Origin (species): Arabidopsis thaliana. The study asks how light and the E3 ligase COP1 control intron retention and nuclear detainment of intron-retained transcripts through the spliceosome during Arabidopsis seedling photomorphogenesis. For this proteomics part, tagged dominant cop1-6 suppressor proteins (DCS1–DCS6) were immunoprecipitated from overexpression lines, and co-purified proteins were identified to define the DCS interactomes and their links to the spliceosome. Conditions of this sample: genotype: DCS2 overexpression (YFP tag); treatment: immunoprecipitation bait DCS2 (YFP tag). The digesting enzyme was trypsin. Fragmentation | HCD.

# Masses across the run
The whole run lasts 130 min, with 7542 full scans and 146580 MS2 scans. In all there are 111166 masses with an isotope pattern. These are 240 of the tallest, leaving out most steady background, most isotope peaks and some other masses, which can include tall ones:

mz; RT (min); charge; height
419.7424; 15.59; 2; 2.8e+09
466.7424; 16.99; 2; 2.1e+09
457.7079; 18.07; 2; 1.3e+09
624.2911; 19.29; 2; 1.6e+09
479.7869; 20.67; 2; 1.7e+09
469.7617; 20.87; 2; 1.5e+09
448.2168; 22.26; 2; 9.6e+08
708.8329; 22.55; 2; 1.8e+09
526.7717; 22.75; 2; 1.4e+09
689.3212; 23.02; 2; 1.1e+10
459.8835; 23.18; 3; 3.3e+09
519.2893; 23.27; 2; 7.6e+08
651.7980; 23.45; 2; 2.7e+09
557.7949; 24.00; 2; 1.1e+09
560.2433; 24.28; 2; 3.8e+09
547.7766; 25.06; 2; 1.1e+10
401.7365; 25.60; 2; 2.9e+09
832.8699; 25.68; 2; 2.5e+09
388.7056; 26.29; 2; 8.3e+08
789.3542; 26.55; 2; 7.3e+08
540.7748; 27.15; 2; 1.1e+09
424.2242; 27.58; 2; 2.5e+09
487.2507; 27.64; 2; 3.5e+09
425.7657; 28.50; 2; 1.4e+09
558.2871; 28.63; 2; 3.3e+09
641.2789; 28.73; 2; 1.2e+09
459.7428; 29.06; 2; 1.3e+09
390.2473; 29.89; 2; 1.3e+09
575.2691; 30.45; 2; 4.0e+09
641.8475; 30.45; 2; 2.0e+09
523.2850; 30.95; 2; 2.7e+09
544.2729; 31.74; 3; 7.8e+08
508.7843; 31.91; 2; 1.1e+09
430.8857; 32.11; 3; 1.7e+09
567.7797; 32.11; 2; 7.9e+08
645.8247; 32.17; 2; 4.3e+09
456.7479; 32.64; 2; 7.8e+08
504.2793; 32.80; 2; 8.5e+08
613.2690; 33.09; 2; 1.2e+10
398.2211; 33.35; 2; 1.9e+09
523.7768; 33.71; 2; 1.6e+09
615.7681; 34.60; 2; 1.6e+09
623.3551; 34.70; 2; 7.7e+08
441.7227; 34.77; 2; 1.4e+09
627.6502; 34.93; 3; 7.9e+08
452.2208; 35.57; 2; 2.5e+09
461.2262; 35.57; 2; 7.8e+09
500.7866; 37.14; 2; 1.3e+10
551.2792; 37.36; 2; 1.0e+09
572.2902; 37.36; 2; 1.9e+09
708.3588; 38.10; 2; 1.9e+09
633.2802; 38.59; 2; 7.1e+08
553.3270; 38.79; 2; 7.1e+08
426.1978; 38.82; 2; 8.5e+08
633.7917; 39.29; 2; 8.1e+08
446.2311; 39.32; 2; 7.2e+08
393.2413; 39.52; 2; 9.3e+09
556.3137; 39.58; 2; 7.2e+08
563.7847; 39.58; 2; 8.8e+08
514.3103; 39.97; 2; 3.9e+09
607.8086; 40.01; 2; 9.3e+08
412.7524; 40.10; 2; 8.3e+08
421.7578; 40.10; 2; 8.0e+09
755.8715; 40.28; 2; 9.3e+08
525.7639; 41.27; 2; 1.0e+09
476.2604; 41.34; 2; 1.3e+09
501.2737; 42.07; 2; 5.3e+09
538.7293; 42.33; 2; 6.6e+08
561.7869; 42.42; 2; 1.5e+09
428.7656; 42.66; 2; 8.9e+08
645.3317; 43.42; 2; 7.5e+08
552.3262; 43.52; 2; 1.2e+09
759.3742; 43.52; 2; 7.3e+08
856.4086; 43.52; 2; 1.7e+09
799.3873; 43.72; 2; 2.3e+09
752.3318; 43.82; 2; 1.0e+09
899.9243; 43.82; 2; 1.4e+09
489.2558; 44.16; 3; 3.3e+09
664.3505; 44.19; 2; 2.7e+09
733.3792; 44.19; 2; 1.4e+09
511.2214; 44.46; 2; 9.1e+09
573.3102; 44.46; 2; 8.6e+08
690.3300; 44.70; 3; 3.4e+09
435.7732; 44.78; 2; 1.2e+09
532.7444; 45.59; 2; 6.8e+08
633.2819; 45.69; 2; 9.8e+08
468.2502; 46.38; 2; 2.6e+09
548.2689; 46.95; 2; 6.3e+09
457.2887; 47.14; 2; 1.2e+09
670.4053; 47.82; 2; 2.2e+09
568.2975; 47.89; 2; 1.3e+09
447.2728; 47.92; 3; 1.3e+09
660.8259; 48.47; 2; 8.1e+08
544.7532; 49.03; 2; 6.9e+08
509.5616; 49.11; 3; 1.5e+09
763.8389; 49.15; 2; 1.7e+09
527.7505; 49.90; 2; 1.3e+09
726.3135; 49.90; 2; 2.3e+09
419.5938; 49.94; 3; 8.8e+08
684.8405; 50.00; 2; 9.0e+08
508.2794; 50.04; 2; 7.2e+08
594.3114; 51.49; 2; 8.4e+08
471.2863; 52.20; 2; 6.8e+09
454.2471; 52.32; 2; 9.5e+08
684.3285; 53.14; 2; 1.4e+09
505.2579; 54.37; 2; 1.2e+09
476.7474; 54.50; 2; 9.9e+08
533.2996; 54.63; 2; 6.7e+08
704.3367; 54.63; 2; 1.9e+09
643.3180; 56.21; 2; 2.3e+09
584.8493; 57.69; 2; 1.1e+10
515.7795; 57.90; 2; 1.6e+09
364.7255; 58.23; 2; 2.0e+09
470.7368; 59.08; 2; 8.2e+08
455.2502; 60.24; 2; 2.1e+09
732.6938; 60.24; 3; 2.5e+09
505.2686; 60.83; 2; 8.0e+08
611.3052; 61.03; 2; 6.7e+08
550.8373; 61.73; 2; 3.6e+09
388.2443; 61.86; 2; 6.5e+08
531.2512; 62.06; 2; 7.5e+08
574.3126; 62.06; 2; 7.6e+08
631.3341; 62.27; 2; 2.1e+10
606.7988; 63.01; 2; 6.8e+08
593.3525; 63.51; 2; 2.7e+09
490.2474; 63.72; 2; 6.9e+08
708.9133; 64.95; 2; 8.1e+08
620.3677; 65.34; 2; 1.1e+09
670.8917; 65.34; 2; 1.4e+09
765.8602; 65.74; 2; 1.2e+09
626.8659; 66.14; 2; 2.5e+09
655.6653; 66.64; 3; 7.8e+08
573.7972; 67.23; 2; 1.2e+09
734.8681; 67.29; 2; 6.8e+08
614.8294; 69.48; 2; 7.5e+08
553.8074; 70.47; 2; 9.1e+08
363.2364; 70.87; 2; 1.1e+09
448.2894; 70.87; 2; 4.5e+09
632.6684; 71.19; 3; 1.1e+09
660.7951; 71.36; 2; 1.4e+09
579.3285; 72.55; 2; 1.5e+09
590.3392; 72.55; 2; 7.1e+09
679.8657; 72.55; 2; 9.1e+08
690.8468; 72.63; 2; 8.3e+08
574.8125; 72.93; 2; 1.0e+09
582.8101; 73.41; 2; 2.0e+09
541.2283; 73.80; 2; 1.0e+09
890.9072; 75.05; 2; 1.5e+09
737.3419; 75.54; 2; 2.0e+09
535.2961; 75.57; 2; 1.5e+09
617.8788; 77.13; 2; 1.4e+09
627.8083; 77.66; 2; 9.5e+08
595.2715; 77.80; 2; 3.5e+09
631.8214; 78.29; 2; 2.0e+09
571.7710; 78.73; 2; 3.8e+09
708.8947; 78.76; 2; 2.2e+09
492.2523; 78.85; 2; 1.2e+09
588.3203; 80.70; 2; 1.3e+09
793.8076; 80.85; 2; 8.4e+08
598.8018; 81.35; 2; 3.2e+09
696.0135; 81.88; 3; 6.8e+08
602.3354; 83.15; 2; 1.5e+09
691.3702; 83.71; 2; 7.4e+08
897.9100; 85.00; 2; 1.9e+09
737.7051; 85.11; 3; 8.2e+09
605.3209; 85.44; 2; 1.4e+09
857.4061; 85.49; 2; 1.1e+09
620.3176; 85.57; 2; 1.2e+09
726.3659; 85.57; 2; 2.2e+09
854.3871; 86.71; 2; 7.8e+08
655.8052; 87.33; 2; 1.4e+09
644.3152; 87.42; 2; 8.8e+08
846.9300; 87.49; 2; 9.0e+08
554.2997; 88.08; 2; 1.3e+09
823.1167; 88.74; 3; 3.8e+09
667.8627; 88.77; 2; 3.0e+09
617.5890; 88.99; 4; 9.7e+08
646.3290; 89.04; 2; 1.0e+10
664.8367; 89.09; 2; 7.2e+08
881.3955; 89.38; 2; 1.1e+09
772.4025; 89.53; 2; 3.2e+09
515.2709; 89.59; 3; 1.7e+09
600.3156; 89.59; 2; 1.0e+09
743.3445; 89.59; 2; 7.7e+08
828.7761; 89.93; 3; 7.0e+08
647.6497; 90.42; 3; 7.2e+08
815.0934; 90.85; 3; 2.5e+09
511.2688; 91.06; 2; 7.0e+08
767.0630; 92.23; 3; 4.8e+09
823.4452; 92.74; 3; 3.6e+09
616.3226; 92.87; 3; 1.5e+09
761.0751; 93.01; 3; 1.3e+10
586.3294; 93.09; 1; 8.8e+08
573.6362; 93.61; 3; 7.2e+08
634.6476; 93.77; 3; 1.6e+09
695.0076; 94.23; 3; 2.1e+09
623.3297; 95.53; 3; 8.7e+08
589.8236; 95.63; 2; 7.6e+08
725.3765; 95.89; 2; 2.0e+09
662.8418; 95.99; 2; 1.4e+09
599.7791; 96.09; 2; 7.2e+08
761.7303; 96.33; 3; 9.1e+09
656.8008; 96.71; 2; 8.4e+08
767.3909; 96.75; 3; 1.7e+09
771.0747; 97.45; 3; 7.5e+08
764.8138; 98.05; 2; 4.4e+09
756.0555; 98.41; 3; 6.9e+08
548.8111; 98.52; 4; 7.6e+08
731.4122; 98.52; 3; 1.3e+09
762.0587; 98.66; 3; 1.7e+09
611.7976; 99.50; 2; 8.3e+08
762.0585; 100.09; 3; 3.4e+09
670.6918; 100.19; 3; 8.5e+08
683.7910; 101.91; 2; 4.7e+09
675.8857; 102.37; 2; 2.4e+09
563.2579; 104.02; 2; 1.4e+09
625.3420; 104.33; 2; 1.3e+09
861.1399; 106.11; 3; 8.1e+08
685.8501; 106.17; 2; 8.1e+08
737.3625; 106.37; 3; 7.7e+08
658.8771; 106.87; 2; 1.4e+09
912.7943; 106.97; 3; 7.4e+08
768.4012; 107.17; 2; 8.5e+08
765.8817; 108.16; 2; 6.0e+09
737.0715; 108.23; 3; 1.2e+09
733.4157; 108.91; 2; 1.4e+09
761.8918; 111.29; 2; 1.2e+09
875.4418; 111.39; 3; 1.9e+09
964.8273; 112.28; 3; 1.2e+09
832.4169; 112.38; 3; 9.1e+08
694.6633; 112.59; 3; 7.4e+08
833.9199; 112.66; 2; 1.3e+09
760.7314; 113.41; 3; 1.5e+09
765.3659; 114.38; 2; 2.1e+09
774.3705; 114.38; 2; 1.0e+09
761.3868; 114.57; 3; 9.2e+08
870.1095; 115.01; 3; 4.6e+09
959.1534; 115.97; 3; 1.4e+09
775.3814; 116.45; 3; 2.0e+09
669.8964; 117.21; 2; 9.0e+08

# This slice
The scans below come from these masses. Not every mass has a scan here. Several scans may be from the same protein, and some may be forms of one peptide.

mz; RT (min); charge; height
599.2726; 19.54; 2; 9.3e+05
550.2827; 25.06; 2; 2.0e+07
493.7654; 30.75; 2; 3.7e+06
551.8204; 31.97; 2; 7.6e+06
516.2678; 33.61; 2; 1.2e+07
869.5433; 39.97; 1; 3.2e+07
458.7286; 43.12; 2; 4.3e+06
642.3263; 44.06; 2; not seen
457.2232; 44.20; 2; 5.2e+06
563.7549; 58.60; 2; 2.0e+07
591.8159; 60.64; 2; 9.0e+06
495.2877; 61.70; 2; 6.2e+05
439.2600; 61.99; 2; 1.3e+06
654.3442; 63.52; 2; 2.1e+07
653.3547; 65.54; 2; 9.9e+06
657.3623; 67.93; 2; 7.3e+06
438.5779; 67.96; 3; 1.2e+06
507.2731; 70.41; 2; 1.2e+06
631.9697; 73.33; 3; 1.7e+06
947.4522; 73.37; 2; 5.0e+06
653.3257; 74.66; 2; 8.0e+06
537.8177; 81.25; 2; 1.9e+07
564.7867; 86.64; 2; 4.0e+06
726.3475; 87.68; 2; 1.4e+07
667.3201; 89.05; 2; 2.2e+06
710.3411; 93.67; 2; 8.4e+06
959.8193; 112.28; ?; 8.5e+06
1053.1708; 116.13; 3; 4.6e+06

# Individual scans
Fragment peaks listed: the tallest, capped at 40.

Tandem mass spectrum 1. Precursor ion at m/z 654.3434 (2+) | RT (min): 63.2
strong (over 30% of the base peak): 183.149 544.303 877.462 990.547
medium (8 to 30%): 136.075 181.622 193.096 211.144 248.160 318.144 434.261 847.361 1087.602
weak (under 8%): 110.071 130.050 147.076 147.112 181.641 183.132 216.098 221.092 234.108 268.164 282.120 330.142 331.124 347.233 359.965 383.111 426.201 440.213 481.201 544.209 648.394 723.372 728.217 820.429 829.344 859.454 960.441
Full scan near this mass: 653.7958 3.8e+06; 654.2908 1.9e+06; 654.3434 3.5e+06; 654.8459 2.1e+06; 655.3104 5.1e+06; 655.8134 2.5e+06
Peptide: GYPLGGDTISVTK
Posterior probability: 0.99
Other possibilities: none
Peak labels:
mz,ion
147.112,y1
248.160,y2
347.233,y3
434.261,y4
648.394,y6
877.462,y9
990.547,y10
1087.602,y11
544.303,y11++
221.092,b2
318.144,b3
859.454,y9-H2O
193.096,a2
183.149,PL-CO internal
211.144,PL internal
268.164,PLG internal
331.124,GGDT internal
440.213,PLGGD internal
136.075,Y immonium

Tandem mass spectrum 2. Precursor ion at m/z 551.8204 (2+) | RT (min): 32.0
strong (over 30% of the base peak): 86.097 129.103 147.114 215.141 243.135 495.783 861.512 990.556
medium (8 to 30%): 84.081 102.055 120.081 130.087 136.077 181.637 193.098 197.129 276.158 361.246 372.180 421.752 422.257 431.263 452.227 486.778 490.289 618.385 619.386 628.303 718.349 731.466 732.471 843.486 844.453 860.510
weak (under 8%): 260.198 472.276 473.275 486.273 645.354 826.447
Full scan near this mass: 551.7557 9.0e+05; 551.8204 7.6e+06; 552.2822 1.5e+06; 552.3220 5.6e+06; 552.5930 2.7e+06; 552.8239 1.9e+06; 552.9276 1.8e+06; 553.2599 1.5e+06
Peptide: IEELKETIK
Posterior probability: 0.99
Other possibilities: none
Peak labels:
mz,ion
147.114,y1
260.198,y2
361.246,y3
490.289,y4
618.385,y5
731.466,y6
860.510,y7
243.135,b2
372.180,b3
129.103,y1-H2O
130.087,y1-NH3
472.276,y4-H2O
843.486,y7-NH3
421.752,y7-H2O++
486.273,y8-H2O++
215.141,a2
84.081,K-NH3 immonium
86.097,L/I immonium
102.055,E immonium

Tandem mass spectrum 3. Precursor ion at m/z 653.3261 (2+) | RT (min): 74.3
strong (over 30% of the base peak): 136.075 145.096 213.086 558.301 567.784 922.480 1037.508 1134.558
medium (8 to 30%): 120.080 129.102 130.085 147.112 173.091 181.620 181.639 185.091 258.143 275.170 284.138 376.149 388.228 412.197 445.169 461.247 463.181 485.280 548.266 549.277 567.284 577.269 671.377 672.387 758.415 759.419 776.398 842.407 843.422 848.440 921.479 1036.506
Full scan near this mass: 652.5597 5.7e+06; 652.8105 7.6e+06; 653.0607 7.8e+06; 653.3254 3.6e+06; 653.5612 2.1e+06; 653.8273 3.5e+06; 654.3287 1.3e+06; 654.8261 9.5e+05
Peptide: TAPDYSLPWQK
Posterior probability: 0.99
Other possibilities: none
Peak labels:
mz,ion
147.112,y1
275.170,y2
461.247,y3
558.301,y4
758.415,y6
921.479,y7
1036.506,y8
567.284,y9++
173.091,b2
129.102,y1-H2O
130.085,y1-NH3
258.143,y2-NH3
145.096,a2
376.149,PDY internal
412.197,PWQ internal
463.181,PDYS internal
136.075,Y immonium

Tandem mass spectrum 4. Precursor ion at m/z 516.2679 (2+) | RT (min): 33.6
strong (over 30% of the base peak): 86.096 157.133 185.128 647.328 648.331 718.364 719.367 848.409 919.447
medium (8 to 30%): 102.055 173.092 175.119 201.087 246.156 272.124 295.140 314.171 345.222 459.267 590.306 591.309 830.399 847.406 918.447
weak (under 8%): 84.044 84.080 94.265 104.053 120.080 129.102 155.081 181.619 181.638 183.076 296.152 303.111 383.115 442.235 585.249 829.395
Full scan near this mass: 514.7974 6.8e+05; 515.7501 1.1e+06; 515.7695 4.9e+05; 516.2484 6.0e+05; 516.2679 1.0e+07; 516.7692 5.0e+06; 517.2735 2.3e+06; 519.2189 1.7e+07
Peptide: LAEAGMNVAR
Posterior probability: 0.99
Other possibilities: none
Peak labels:
mz,ion
175.119,y1
246.156,y2
345.222,y3
459.267,y4
590.306,y5
647.328,y6
718.364,y7
847.406,y8
918.447,y9
185.128,b2
314.171,b3
829.395,y8-H2O
157.133,a2
173.092,AE-CO internal
183.076,AE-H2O internal
201.087,AE internal
272.124,AEA internal
303.111,GMN internal
84.044,E-H2O immonium
86.096,L/I immonium
102.055,E immonium
104.053,M immonium

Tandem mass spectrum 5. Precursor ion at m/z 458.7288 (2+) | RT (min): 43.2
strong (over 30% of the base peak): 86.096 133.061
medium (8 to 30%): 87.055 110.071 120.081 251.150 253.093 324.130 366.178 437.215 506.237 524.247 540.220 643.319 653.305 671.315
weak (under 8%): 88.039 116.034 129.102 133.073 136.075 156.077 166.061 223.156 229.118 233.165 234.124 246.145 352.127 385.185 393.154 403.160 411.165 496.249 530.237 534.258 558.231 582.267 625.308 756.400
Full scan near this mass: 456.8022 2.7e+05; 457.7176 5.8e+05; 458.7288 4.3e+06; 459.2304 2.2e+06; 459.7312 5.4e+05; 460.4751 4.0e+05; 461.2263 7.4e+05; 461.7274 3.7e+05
Peptide: IHDASFLN
Posterior probability: 0.99
Other possibilities: none
Peak labels:
mz,ion
133.061,y1
246.145,y2
251.150,b2
366.178,b3
437.215,b4
524.247,b5
671.315,b6
116.034,y1-NH3
229.118,y2-NH3
534.258,y5-NH3
506.237,b5-H2O
653.305,b6-H2O
223.156,a2
496.249,a5
643.319,a6
253.093,HD internal
324.130,HDA internal
411.165,HDAS internal
86.096,L/I immonium
87.055,N immonium
88.039,D immonium
110.071,H immonium
120.081,F immonium

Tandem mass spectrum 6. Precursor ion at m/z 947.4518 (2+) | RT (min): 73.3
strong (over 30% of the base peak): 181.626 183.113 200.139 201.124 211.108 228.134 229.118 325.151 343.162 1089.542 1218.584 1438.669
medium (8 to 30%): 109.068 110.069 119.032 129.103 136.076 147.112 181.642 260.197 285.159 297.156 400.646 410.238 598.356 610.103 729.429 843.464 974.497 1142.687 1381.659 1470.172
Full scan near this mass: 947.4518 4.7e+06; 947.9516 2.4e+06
Peptide: EVNIGYEDMNNQQVLK
Posterior probability: 0.99
Other possibilities: none
Peak labels:
mz,ion
147.112,y1
260.197,y2
729.429,y6
843.464,y7
974.497,y8
1089.542,y9
1218.584,y10
1381.659,y11
1438.669,y12
229.118,b2
343.162,b3
129.103,y1-H2O
598.356,y5-NH3
211.108,b2-H2O
325.151,b3-H2O
201.124,a2
200.139,NI-CO internal
228.134,NI internal
136.076,Y immonium

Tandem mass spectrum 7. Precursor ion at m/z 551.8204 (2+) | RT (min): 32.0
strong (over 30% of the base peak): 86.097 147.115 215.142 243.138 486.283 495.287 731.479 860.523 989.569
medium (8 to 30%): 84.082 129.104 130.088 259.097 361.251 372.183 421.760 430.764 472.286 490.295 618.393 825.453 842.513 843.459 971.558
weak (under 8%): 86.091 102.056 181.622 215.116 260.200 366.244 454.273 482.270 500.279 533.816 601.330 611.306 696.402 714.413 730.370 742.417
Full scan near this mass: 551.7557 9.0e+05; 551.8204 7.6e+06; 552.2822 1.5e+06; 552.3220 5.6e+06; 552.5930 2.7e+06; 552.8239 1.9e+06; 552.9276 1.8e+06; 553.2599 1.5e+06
The same precursor as scan 2 and at about the same time. Recurring here: that scan's b3, y1, y2, y3, y4, y5, y6 and y7.
Peptide: IEELKETIK
Posterior probability: 0.99
Other possibilities: none
Peak labels:
mz,ion
147.115,y1
260.200,y2
361.251,y3
490.295,y4
618.393,y5
731.479,y6
366.244,y6++
860.523,y7
430.764,y7++
989.569,y8
495.287,y8++
243.138,b2
372.183,b3
742.417,b6
843.459,b7
129.104,y1-H2O
130.088,y1-NH3
472.286,y4-H2O
842.513,y7-H2O
421.760,y7-H2O++
971.558,y8-H2O
486.283,y8-H2O++
825.453,b7-H2O
215.142,a2
714.413,a6
259.097,EE internal
500.279,EELK internal
84.082,K-NH3 immonium
86.097,L/I immonium
102.056,E immonium

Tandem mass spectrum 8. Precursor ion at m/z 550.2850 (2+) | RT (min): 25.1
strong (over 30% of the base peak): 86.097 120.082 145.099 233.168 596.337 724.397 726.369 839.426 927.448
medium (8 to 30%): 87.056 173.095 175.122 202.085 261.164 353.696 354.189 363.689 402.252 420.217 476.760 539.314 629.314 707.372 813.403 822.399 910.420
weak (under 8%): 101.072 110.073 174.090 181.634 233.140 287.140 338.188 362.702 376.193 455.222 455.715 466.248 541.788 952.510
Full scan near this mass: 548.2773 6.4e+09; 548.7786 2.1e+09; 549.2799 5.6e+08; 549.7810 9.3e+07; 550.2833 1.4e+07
Peptide: FIDQGHNLR
Posterior probability: 0.99
Other possibilities: none
Peak labels:
mz,ion
175.122,y1
402.252,y3
539.314,y4
596.337,y5
724.397,y6
362.702,y6++
839.426,y7
420.217,y7++
952.510,y8
476.760,y8++
261.164,b2
376.193,b3
707.372,y6-NH3
354.189,y6-NH3++
822.399,y7-NH3
233.168,a2
86.097,L/I immonium
87.056,N immonium
101.072,Q immonium
110.073,H immonium
120.082,F immonium

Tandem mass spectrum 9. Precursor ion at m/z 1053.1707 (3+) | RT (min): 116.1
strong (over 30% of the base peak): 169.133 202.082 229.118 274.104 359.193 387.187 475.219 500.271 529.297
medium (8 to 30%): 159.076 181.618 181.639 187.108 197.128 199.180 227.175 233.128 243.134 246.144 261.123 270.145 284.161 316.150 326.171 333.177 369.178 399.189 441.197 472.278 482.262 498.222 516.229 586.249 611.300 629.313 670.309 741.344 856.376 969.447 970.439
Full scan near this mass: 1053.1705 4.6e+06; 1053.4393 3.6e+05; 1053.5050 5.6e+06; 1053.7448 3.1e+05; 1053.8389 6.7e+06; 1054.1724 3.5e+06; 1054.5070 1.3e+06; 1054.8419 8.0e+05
Peptide: SADLLEPYVDPIDDTQALDQGIGDSPVSNL
Posterior probability: 0.90
Other possibilities: none
Peak labels:
mz,ion
246.144,y2
333.177,y3
529.297,y5
159.076,b2
274.104,b3
387.187,b4
500.271,b5
629.313,b6
229.118,y2-NH3
316.150,y3-NH3
369.178,b4-H2O
482.262,b5-H2O
611.300,b6-H2O
359.193,a4
472.278,a5
169.133,PV-CO internal
187.108,VS internal
197.128,PV internal
199.180,LL-CO internal
202.082,SN internal
227.175,LL internal
233.128,PY-CO internal
243.134,LE internal
261.123,PY internal
284.161,SPV internal
326.171,DPI internal
399.189,DSPV internal
441.197,DPID internal
475.219,PYVD internal

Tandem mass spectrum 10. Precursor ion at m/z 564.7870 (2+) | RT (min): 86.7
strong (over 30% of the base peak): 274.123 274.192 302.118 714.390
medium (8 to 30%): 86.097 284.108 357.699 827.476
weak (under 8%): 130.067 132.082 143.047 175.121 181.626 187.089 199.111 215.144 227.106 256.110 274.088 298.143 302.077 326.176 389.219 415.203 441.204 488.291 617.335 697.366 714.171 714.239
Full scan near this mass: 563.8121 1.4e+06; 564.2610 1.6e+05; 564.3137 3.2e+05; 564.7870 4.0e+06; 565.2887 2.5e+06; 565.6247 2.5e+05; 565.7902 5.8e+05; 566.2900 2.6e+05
Peptide: DWIPEVDVR
Posterior probability: 0.99
Other possibilities: none
Peak labels:
mz,ion
175.121,y1
274.192,y2
389.219,y3
488.291,y4
617.335,y5
714.390,y6
357.699,y6++
827.476,y7
302.118,b2
415.203,b3
697.366,y6-NH3
284.108,b2-H2O
274.123,a2
199.111,PE-CO internal
227.106,PE internal
326.176,PEV internal
441.204,PEVD internal
86.097,L/I immonium

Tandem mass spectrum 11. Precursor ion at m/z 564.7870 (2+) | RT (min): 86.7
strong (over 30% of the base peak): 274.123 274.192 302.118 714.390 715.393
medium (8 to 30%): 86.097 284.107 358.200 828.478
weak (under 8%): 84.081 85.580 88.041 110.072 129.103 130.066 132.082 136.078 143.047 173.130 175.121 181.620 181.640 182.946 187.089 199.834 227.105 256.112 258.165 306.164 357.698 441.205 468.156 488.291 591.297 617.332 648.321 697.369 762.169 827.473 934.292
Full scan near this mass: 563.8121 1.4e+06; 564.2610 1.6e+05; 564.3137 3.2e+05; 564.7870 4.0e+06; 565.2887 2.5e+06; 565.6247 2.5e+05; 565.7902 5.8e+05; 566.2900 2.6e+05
The same precursor as scan 10 and at about the same time. Recurring here: that scan's b2, y1, y2, y4, y5, y6, y6++ and y7.
Peptide: DWIPEVDVR
Posterior probability: 0.99
Other possibilities: none
Peak labels:
mz,ion
175.121,y1
274.192,y2
488.291,y4
617.332,y5
714.390,y6
357.698,y6++
827.473,y7
302.118,b2
284.107,b2-H2O
88.041,a1
274.123,a2
227.105,PE internal
441.205,PEVD internal
86.097,L/I immonium

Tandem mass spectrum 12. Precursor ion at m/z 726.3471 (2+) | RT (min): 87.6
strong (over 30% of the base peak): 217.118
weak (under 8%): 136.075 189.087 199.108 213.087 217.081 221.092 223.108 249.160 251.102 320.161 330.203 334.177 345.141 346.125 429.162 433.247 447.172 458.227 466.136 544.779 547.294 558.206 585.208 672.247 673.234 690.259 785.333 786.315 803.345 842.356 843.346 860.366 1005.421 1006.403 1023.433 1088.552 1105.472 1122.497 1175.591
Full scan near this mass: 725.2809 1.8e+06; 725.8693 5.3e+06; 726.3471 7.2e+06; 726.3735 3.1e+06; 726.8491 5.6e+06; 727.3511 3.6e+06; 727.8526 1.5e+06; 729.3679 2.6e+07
Peptide: SEETENIGYVIPT
Posterior probability: 0.99
Other possibilities: none
Peak labels:
mz,ion
217.118,y2
330.203,y3
217.081,b2
346.125,b3
447.172,b4
690.259,b6
803.345,b7
860.366,b8
1023.433,b9
1122.497,b10
199.108,y2-H2O
429.162,b4-H2O
558.206,b5-H2O
672.247,b6-H2O
673.234,b6-NH3
785.333,b7-H2O
786.315,b7-NH3
842.356,b8-H2O
843.346,b8-NH3
1005.421,b9-H2O
1006.403,b9-NH3
1105.472,b10-NH3
189.087,a2
221.092,GY internal
320.161,GYV internal
334.177,IGY internal
345.141,TEN internal
433.247,IGYV internal
458.227,TENI internal
136.075,Y immonium

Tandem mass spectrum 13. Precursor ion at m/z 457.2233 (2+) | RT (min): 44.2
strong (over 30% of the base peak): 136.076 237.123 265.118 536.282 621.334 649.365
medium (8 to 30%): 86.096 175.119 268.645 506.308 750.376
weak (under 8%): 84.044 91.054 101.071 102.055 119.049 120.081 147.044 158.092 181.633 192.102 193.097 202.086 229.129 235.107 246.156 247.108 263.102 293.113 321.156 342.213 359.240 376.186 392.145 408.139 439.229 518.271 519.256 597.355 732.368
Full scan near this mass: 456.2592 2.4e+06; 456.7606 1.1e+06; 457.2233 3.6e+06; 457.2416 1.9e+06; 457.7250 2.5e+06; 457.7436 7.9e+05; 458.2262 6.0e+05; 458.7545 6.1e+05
Peptide: YEDFIAR
Posterior probability: 0.99
Other possibilities: none
Peak labels:
mz,ion
175.119,y1
246.156,y2
359.240,y3
506.308,y4
621.334,y5
750.376,y6
293.113,b2
408.139,b3
158.092,y1-NH3
229.129,y2-NH3
342.213,y3-NH3
732.368,y6-H2O
265.118,a2
235.107,DF-CO internal
263.102,DF internal
376.186,DFI internal
392.145,EDF internal
84.044,E-H2O immonium
86.096,L/I immonium
102.055,E immonium
120.081,F immonium
136.076,Y immonium

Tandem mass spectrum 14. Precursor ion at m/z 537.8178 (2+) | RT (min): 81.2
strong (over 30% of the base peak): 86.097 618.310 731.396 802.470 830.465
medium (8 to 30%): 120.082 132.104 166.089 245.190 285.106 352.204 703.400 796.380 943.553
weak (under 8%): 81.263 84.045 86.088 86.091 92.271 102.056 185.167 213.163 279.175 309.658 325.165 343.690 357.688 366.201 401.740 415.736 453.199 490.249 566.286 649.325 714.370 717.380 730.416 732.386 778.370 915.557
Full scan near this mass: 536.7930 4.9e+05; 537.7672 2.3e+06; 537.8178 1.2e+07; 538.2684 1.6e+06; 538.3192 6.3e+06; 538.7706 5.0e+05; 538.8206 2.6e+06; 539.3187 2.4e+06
Peptide: FRGEQIVIL
Posterior probability: 0.98
Other possibilities: none
Peak labels:
mz,ion
132.104,y1
245.190,y2
490.249,b4
618.310,b5
309.658,b5++
731.396,b6
366.201,b6++
830.465,b7
415.736,b7++
943.553,b8
714.370,b6-NH3
357.688,b6-NH3++
703.400,a6
802.470,a7
915.557,a8
185.167,IV-CO internal
213.163,IV internal
84.045,E-H2O immonium
86.097,L/I immonium
102.056,E immonium
120.082,F immonium

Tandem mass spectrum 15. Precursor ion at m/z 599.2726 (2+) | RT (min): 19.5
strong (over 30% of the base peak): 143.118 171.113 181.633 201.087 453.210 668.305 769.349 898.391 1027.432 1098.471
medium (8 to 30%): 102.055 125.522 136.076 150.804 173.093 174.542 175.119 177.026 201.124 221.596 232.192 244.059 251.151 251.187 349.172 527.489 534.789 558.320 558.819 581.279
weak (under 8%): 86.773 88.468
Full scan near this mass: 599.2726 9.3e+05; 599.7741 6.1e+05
Peptide: VAEETSQYDR
Posterior probability: 0.99
Other possibilities: none
Peak labels:
mz,ion
175.119,y1
453.210,y3
668.305,y5
769.349,y6
898.391,y7
1027.432,y8
1098.471,y9
171.113,b2
143.118,a2
173.093,AE-CO internal
201.087,AE internal
102.055,E immonium
136.076,Y immonium

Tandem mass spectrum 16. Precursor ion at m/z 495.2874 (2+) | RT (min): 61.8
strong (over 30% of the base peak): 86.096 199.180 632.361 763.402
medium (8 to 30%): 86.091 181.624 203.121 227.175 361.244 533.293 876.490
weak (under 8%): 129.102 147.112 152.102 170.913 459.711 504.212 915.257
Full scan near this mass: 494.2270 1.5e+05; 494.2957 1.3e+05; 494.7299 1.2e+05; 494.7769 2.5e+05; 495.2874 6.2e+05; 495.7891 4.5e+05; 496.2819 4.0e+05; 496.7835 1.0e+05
Peptide: IIMVGDTLK
Posterior probability: 0.99
Other possibilities: none
Peak labels:
mz,ion
147.112,y1
361.244,y3
533.293,y5
632.361,y6
763.402,y7
876.490,y8
227.175,b2
129.102,y1-H2O
199.180,a2
86.096,L/I immonium

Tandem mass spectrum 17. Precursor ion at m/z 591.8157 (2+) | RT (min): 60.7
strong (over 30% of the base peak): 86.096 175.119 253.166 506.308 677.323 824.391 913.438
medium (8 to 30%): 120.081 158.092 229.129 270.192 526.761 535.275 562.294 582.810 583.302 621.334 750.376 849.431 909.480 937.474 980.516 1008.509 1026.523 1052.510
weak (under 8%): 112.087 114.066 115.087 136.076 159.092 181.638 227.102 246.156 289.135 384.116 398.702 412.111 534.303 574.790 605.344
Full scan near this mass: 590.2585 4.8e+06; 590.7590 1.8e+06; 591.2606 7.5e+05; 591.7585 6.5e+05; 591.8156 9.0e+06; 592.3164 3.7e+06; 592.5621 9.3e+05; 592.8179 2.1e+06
Against scan 13, this peptide measures about 269.18 Da heavier. Shared peaks include scan 13's y1, y2, y4, y5 and y6. Shifted by that mass: scan 13's b2 to 562.294 (b4 here), b3 to 677.323 (b5 here).
Peptide: IRYEDFIAR
Posterior probability: 0.99
Other possibilities: none
Peak labels:
mz,ion
175.119,y1
246.156,y2
506.308,y4
621.334,y5
750.376,y6
913.438,y7
535.275,y8++
270.192,b2
562.294,b4
677.323,b5
824.391,b6
937.474,b7
1008.509,b8
158.092,y1-NH3
229.129,y2-NH3
1052.510,y8-NH3
526.761,y8-NH3++
253.166,b2-NH3
534.303,a4
909.480,a7
980.516,a8
582.810,precursor-H2O++
583.302,precursor-NH3++
86.096,L/I immonium
112.087,R-NH3 immonium
120.081,F immonium
136.076,Y immonium

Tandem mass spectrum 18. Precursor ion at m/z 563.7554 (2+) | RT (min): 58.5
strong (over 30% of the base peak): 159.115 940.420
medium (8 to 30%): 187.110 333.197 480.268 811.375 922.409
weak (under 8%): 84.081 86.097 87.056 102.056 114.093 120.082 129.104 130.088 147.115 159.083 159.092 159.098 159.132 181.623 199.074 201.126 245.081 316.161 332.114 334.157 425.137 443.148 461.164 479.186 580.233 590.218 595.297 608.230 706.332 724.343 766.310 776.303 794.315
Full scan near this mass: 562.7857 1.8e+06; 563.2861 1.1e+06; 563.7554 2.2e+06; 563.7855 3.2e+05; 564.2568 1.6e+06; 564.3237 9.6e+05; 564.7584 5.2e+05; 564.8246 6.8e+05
Peptide: SVESEDFWK
Posterior probability: 0.99
Other possibilities: none
Peak labels:
mz,ion
147.115,y1
333.197,y2
480.268,y3
595.297,y4
724.343,y5
811.375,y6
940.420,y7
187.110,b2
129.104,y1-H2O
130.088,y1-NH3
706.332,y5-H2O
922.409,y7-H2O
159.115,a2
245.081,ED internal
332.114,SED internal
479.186,SEDF internal
84.081,K-NH3 immonium
102.056,E immonium
120.082,F immonium
159.092,W immonium

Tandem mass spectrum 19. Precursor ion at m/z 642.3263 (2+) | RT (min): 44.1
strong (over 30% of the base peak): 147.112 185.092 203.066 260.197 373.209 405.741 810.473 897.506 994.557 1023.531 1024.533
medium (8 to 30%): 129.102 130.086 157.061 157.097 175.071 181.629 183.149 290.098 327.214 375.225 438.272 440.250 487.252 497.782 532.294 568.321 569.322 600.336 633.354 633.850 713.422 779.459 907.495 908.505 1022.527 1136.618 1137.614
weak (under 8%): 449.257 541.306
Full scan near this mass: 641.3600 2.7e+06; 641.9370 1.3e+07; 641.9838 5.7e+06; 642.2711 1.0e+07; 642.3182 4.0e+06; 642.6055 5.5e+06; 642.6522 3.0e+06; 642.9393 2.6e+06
Peptide: SDSPSPILNPEK
Posterior probability: 0.99
Other possibilities: none
Peak labels:
mz,ion
147.112,y1
373.209,y3
487.252,y4
600.336,y5
713.422,y6
810.473,y7
405.741,y7++
897.506,y8
449.257,y8++
994.557,y9
497.782,y9++
203.066,b2
290.098,b3
129.102,y1-H2O
130.086,y1-NH3
440.250,y8-H2O++
532.294,y10-H2O++
175.071,a2
157.097,SP-CO internal
185.092,SP internal
438.272,PILN internal
Further peaks fit a co-eluting peptide: RVAPGSPLEDIK/2 at m/z 641.36, with y2 260.197, b3 327.214, y3 375.225, b6 568.321, b9 907.495, b10 1022.527

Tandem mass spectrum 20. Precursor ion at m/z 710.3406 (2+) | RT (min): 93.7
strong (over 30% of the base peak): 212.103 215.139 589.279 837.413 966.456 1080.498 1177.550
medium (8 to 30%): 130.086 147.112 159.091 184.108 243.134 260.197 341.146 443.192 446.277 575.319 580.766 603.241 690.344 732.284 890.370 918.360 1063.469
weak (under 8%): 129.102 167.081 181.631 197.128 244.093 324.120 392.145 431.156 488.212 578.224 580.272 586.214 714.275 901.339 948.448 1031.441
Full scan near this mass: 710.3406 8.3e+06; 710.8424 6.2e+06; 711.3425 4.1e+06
Peptide: LEPNEFDEWIK
Posterior probability: 0.99
Other possibilities: none
Peak labels:
mz,ion
147.112,y1
260.197,y2
446.277,y3
575.319,y4
690.344,y5
837.413,y6
966.456,y7
1080.498,y8
1177.550,y9
589.279,y9++
243.134,b2
129.102,y1-H2O
130.086,y1-NH3
948.448,y7-H2O
1063.469,y8-NH3
580.272,y9-H2O++
580.766,y9-NH3++
215.139,a2
184.108,PN-CO internal
212.103,PN internal
244.093,NE internal
341.146,EPN internal
392.145,EFD internal
431.156,DEW internal
488.212,PNEF internal
578.224,FDEW internal
603.241,PNEFD internal
732.284,PNEFDE internal
159.091,W immonium

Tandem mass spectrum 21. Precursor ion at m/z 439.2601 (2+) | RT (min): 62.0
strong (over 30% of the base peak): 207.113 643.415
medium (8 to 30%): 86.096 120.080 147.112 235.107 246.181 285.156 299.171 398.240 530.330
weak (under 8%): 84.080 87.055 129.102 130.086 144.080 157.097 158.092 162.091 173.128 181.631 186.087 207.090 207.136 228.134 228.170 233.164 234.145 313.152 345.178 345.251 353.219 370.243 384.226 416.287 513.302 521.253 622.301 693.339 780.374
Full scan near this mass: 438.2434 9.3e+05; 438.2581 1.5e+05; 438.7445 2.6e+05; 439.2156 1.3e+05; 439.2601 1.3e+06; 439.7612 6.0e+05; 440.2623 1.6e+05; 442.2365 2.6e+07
Peptide: SFLNAVVK
Posterior probability: 0.99
Other possibilities: none
Peak labels:
mz,ion
147.112,y1
246.181,y2
345.251,y3
416.287,y4
530.330,y5
643.415,y6
235.107,b2
129.102,y1-H2O
130.086,y1-NH3
228.170,y2-H2O
513.302,y5-NH3
207.113,a2
158.092,NA-CO internal
186.087,NA internal
228.134,LN internal
285.156,NAV internal
299.171,LNA internal
384.226,NAVV internal
398.240,LNAV internal
84.080,K-NH3 immonium
86.096,L/I immonium
87.055,N immonium
120.080,F immonium

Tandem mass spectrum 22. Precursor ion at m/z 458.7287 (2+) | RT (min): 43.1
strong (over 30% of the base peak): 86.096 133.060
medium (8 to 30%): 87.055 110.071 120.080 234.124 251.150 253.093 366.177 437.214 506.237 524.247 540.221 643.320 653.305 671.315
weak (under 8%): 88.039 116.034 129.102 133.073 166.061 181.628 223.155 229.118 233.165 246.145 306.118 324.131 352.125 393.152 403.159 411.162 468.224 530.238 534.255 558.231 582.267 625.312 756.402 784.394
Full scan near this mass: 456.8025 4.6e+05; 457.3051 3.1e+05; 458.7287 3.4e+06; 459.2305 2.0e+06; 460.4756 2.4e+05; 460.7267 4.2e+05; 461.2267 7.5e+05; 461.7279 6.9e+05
The same precursor as scan 5 and at about the same time. The peaks in common include that scan's b2, b3, b4, b5, b6, y1 and y2.
Peptide: IHDASFLN
Posterior probability: 0.99
Other possibilities: none
Peak labels:
mz,ion
133.060,y1
246.145,y2
251.150,b2
366.177,b3
437.214,b4
524.247,b5
671.315,b6
784.394,b7
116.034,y1-NH3
229.118,y2-NH3
534.255,y5-NH3
506.237,b5-H2O
653.305,b6-H2O
223.155,a2
643.320,a6
756.402,a7
253.093,HD internal
324.131,HDA internal
411.162,HDAS internal
86.096,L/I immonium
87.055,N immonium
88.039,D immonium
110.071,H immonium
120.080,F immonium

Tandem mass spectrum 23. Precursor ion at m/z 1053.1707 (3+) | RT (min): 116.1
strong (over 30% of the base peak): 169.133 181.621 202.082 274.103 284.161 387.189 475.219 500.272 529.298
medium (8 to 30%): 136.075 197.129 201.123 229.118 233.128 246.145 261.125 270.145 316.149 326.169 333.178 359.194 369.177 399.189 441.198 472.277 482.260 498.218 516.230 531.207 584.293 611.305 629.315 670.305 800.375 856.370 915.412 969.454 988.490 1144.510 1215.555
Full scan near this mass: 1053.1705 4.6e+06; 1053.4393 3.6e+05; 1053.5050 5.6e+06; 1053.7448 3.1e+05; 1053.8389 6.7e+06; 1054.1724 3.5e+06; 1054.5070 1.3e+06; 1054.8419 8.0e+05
The same precursor as scan 9 and at about the same time. Shared peaks include that scan's b3, b4, b5, b6, y2, y3 and y5.
Peptide: SADLLEPYVDPIDDTQALDQGIGDSPVSNL
Posterior probability: 0.90
Other possibilities: none
Peak labels:
mz,ion
246.145,y2
333.178,y3
529.298,y5
274.103,b3
387.189,b4
500.272,b5
629.315,b6
988.490,b9
229.118,y2-NH3
316.149,y3-NH3
369.177,b4-H2O
482.260,b5-H2O
611.305,b6-H2O
359.194,a4
472.277,a5
169.133,PV-CO internal
197.129,PV internal
202.082,SN internal
233.128,PY-CO internal
261.125,PY internal
284.161,SPV internal
326.169,DPI internal
399.189,DSPV internal
441.198,DPID internal
475.219,PYVD internal
670.305,PIDDTQ internal
136.075,Y immonium

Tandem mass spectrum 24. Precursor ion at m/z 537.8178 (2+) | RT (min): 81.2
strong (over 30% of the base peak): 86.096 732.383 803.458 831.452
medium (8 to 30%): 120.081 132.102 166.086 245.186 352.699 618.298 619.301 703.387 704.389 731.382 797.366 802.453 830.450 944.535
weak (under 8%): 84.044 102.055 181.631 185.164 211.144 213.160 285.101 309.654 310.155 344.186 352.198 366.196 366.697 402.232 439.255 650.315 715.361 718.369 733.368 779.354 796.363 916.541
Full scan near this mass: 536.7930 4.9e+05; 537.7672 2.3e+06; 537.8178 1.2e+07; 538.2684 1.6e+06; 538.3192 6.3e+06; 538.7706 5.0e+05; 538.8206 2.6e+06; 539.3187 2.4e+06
The same precursor as scan 14 and at about the same time. The peaks in common include that scan's b5, b5++, b6, b6++, b7, y1 and y2.
Peptide: FRGEQIVIL
Posterior probability: 0.95
Other possibilities: none
Peak labels:
mz,ion
132.102,y1
245.186,y2
618.298,b5
309.654,b5++
731.382,b6
366.196,b6++
830.450,b7
703.387,a6
802.453,a7
84.044,E-H2O immonium
86.096,L/I immonium
102.055,E immonium
120.081,F immonium

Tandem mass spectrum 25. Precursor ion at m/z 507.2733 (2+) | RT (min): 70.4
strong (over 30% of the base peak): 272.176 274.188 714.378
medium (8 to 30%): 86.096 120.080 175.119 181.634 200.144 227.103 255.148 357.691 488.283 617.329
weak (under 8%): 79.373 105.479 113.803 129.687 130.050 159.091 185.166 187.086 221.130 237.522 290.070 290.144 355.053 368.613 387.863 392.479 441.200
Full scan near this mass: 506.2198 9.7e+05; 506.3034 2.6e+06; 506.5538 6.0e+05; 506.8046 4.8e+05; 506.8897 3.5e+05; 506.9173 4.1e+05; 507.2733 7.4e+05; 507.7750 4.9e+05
Compared with scan 10, this peptide measures about 115.03 Da lighter. Shared peaks include that scan's y1, y2, y4, y5, y6 and y6++.
Peptide: WIPEVDVR
Posterior probability: 0.99
Other possibilities: none
Peak labels:
mz,ion
175.119,y1
274.188,y2
488.283,y4
617.329,y5
714.378,y6
357.691,y6++
272.176,a2
227.103,PE internal
441.200,PEVD internal
86.096,L/I immonium
159.091,W immonium

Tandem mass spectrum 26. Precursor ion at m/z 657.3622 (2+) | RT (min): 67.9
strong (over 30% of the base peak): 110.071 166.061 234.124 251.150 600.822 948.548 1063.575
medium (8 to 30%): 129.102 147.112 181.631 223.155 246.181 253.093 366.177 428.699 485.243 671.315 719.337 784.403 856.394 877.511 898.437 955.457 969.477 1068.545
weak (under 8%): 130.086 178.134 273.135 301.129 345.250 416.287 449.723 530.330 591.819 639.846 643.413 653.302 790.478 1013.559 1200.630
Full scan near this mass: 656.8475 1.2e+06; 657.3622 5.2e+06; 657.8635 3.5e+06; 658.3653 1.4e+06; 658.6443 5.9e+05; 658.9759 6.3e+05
Against scan 5, the neutral mass is about 397.27 Da heavier. Recurring here: scan 5's b2, b3 and b6. Shifted by that mass: that scan's y1 to 530.330 (y5 here), y2 to 643.413 (y6 here).
Peptide: IHDASFLNAVVK
Posterior probability: 0.99
Other possibilities: none
Peak labels:
mz,ion
147.112,y1
246.181,y2
345.250,y3
416.287,y4
530.330,y5
643.413,y6
790.478,y7
877.511,y8
948.548,y9
1063.575,y10
1200.630,y11
600.822,y11++
251.150,b2
366.177,b3
671.315,b6
784.403,b7
898.437,b8
449.723,b8++
969.477,b9
485.243,b9++
1068.545,b10
129.102,y1-H2O
130.086,y1-NH3
591.819,y11-H2O++
653.302,b6-H2O
223.155,a2
253.093,HD internal
110.071,H immonium

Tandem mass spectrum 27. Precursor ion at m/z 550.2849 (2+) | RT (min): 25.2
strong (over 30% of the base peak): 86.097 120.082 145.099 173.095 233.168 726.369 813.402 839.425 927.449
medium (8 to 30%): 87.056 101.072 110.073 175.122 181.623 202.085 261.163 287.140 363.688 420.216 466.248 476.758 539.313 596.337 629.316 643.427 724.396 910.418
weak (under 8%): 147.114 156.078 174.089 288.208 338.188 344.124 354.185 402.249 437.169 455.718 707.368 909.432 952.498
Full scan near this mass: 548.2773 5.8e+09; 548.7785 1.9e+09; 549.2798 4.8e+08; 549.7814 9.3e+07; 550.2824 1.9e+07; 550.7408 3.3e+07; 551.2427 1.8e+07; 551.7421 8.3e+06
The same precursor as scan 8 and at about the same time. The peaks in common include scan 8's y3, y4, y5, y6, y7, y7++, y8 and y8++.
Peptide: FIDQGHNLR
Posterior probability: 0.99
Other possibilities: none
Peak labels:
mz,ion
175.122,y1
288.208,y2
402.249,y3
539.313,y4
596.337,y5
724.396,y6
839.425,y7
420.216,y7++
952.498,y8
476.758,y8++
261.163,b2
707.368,y6-NH3
354.185,y6-NH3++
233.168,a2
86.097,L/I immonium
87.056,N immonium
101.072,Q immonium
110.073,H immonium
120.082,F immonium

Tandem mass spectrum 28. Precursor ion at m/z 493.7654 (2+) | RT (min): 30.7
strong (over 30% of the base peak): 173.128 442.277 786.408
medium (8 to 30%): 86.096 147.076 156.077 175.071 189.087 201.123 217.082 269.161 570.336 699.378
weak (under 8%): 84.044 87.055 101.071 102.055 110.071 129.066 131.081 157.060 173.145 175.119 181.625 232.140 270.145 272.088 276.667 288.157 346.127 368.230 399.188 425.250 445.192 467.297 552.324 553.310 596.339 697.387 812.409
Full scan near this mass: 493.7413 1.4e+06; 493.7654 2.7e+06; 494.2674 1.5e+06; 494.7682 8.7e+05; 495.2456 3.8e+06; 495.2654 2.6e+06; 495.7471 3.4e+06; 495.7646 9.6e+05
Peptide: SLSEQPLGR
Posterior probability: 0.95
Other possibilities: none
Peak labels:
mz,ion
175.119,y1
232.140,y2
442.277,y4
570.336,y5
699.378,y6
786.408,y7
201.123,b2
288.157,b3
812.409,b8
425.250,y4-NH3
553.310,y5-NH3
270.145,b3-H2O
399.188,b4-H2O
173.128,a2
189.087,SE-CO internal
217.082,SE internal
84.044,E-H2O immonium
86.096,L/I immonium
101.071,Q immonium
102.055,E immonium

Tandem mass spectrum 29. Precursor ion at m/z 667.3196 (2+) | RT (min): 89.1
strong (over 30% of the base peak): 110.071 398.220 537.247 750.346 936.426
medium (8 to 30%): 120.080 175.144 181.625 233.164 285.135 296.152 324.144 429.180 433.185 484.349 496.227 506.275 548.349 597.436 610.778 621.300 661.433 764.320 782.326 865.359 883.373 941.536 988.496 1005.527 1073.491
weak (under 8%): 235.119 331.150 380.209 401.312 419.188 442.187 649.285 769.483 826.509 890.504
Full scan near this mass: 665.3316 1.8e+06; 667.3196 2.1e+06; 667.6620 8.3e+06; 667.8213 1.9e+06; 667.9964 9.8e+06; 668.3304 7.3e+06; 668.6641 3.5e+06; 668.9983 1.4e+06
Peptide: LFHWEDIMSR
Posterior probability: 0.99
Other possibilities: none
Peak labels:
mz,ion
506.275,y4
621.300,y5
750.346,y6
936.426,y7
1073.491,y8
537.247,y8++
610.778,y9++
398.220,b3
380.209,b3-H2O
233.164,a2
285.135,FH internal
296.152,HW-CO internal
324.144,HW internal
110.071,H immonium
120.080,F immonium

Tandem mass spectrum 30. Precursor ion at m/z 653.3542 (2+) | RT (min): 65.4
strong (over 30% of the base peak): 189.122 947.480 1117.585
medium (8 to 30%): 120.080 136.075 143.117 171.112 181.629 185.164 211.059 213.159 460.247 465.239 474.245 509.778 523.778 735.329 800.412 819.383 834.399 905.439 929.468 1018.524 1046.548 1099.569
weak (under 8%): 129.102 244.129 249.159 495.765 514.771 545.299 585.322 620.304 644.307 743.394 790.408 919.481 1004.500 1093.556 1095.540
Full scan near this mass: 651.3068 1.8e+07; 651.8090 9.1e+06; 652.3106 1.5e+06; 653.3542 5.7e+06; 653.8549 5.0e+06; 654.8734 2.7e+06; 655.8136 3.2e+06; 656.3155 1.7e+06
Peptide: VLDKEGTGFVAVA
Posterior probability: 0.99
Other possibilities: none
Peak labels:
mz,ion
189.122,y2
1093.556,y11
213.159,b2
585.322,b5
743.394,b7
800.412,b8
947.480,b9
474.245,b9++
1046.548,b10
523.778,b10++
1117.585,b11
171.112,y2-H2O
929.468,b9-H2O
465.239,b9-H2O++
514.771,b10-H2O++
1099.569,b11-H2O
185.164,a2
919.481,a9
244.129,DK internal
120.080,F immonium

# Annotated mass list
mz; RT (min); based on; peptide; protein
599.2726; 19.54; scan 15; VAEETSQYDR; SNX2A
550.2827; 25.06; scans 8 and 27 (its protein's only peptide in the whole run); FIDQGHNLR; At5g27430 (rests on one peptide)
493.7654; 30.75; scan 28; SLSEQPLGR; STL2P
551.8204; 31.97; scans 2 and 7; IEELKETIK; SNX2A (or a close relative)
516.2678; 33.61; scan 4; LAEAGMNVAR; PKP2 (or a close relative)
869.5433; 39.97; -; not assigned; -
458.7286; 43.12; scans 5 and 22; IHDASFLN; DEGP2
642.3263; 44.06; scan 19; SDSPSPILNPEK; DEGP2
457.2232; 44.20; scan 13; YEDFIAR; CML13 (or a close relative)
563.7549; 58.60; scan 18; SVESEDFWK; DEGP2
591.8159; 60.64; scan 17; IRYEDFIAR; CML13 (or a close relative)
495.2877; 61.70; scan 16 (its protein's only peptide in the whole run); IIMVGDTLK; LSF1 (rests on one peptide)
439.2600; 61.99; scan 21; SFLNAVVK; DEGP2
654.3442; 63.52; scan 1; GYPLGGDTISVTK; DEGP2
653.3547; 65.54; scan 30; VLDKEGTGFVAVA; CML13 (or a close relative)
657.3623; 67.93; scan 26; IHDASFLNAVVK; DEGP2
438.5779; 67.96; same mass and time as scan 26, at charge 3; IHDASFLNAVVK; DEGP2
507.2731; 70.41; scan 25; WIPEVDVR; STL2P
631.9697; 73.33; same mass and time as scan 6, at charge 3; EVNIGYEDMNNQQVLK; DEGP2
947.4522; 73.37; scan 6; EVNIGYEDMNNQQVLK; DEGP2
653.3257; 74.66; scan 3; TAPDYSLPWQK; DEGP2
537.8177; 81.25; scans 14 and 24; FRGEQIVIL; DEGP2
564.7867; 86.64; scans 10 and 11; DWIPEVDVR; STL2P
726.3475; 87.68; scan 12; SEETENIGYVIPT; DEGP2
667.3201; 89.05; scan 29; LFHWEDIMSR; STL2P
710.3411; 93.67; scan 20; LEPNEFDEWIK; CML13
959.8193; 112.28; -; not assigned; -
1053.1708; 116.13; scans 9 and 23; SADLLEPYVDPIDDTQALDQGIGDSPVSNL; DEGP2

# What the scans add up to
- Scans 1, 3, 5, 6, 9, 12, 14, 18, 19, 21, 22, 23, 24 and 26: 11 peptides of Protease Do-like 2, chloroplastic (DEGP2, O82261). These scans cover residues 51-62, 109-120, 126-136, 195-203, 224-236, 289-301, 479-487, 494-509 and 568-597 of its 607 residues.
- Scans 2, 7 and 15: 2 peptides of Sorting nexin 2A (SNX2A, Q8L5Z7). These scans cover residues 505-513 and 573-582 of its 587 residues. 1 of the peptides could also come from a close relative.
- Scans 10, 11, 25, 28 and 29: 4 peptides of SEC12-like protein 2 (STL2P, Q39221). These scans cover residues 25-33, 88-96 and 126-135 of its 393 residues.
- Scans 13, 17, 20 and 30: 4 peptides of Probable calcium-binding protein CML13 (CML13, Q94AZ4). These scans cover residues 91-103, 116-126 and 136-144 of its 148 residues. 3 of the peptides could also come from a close relative.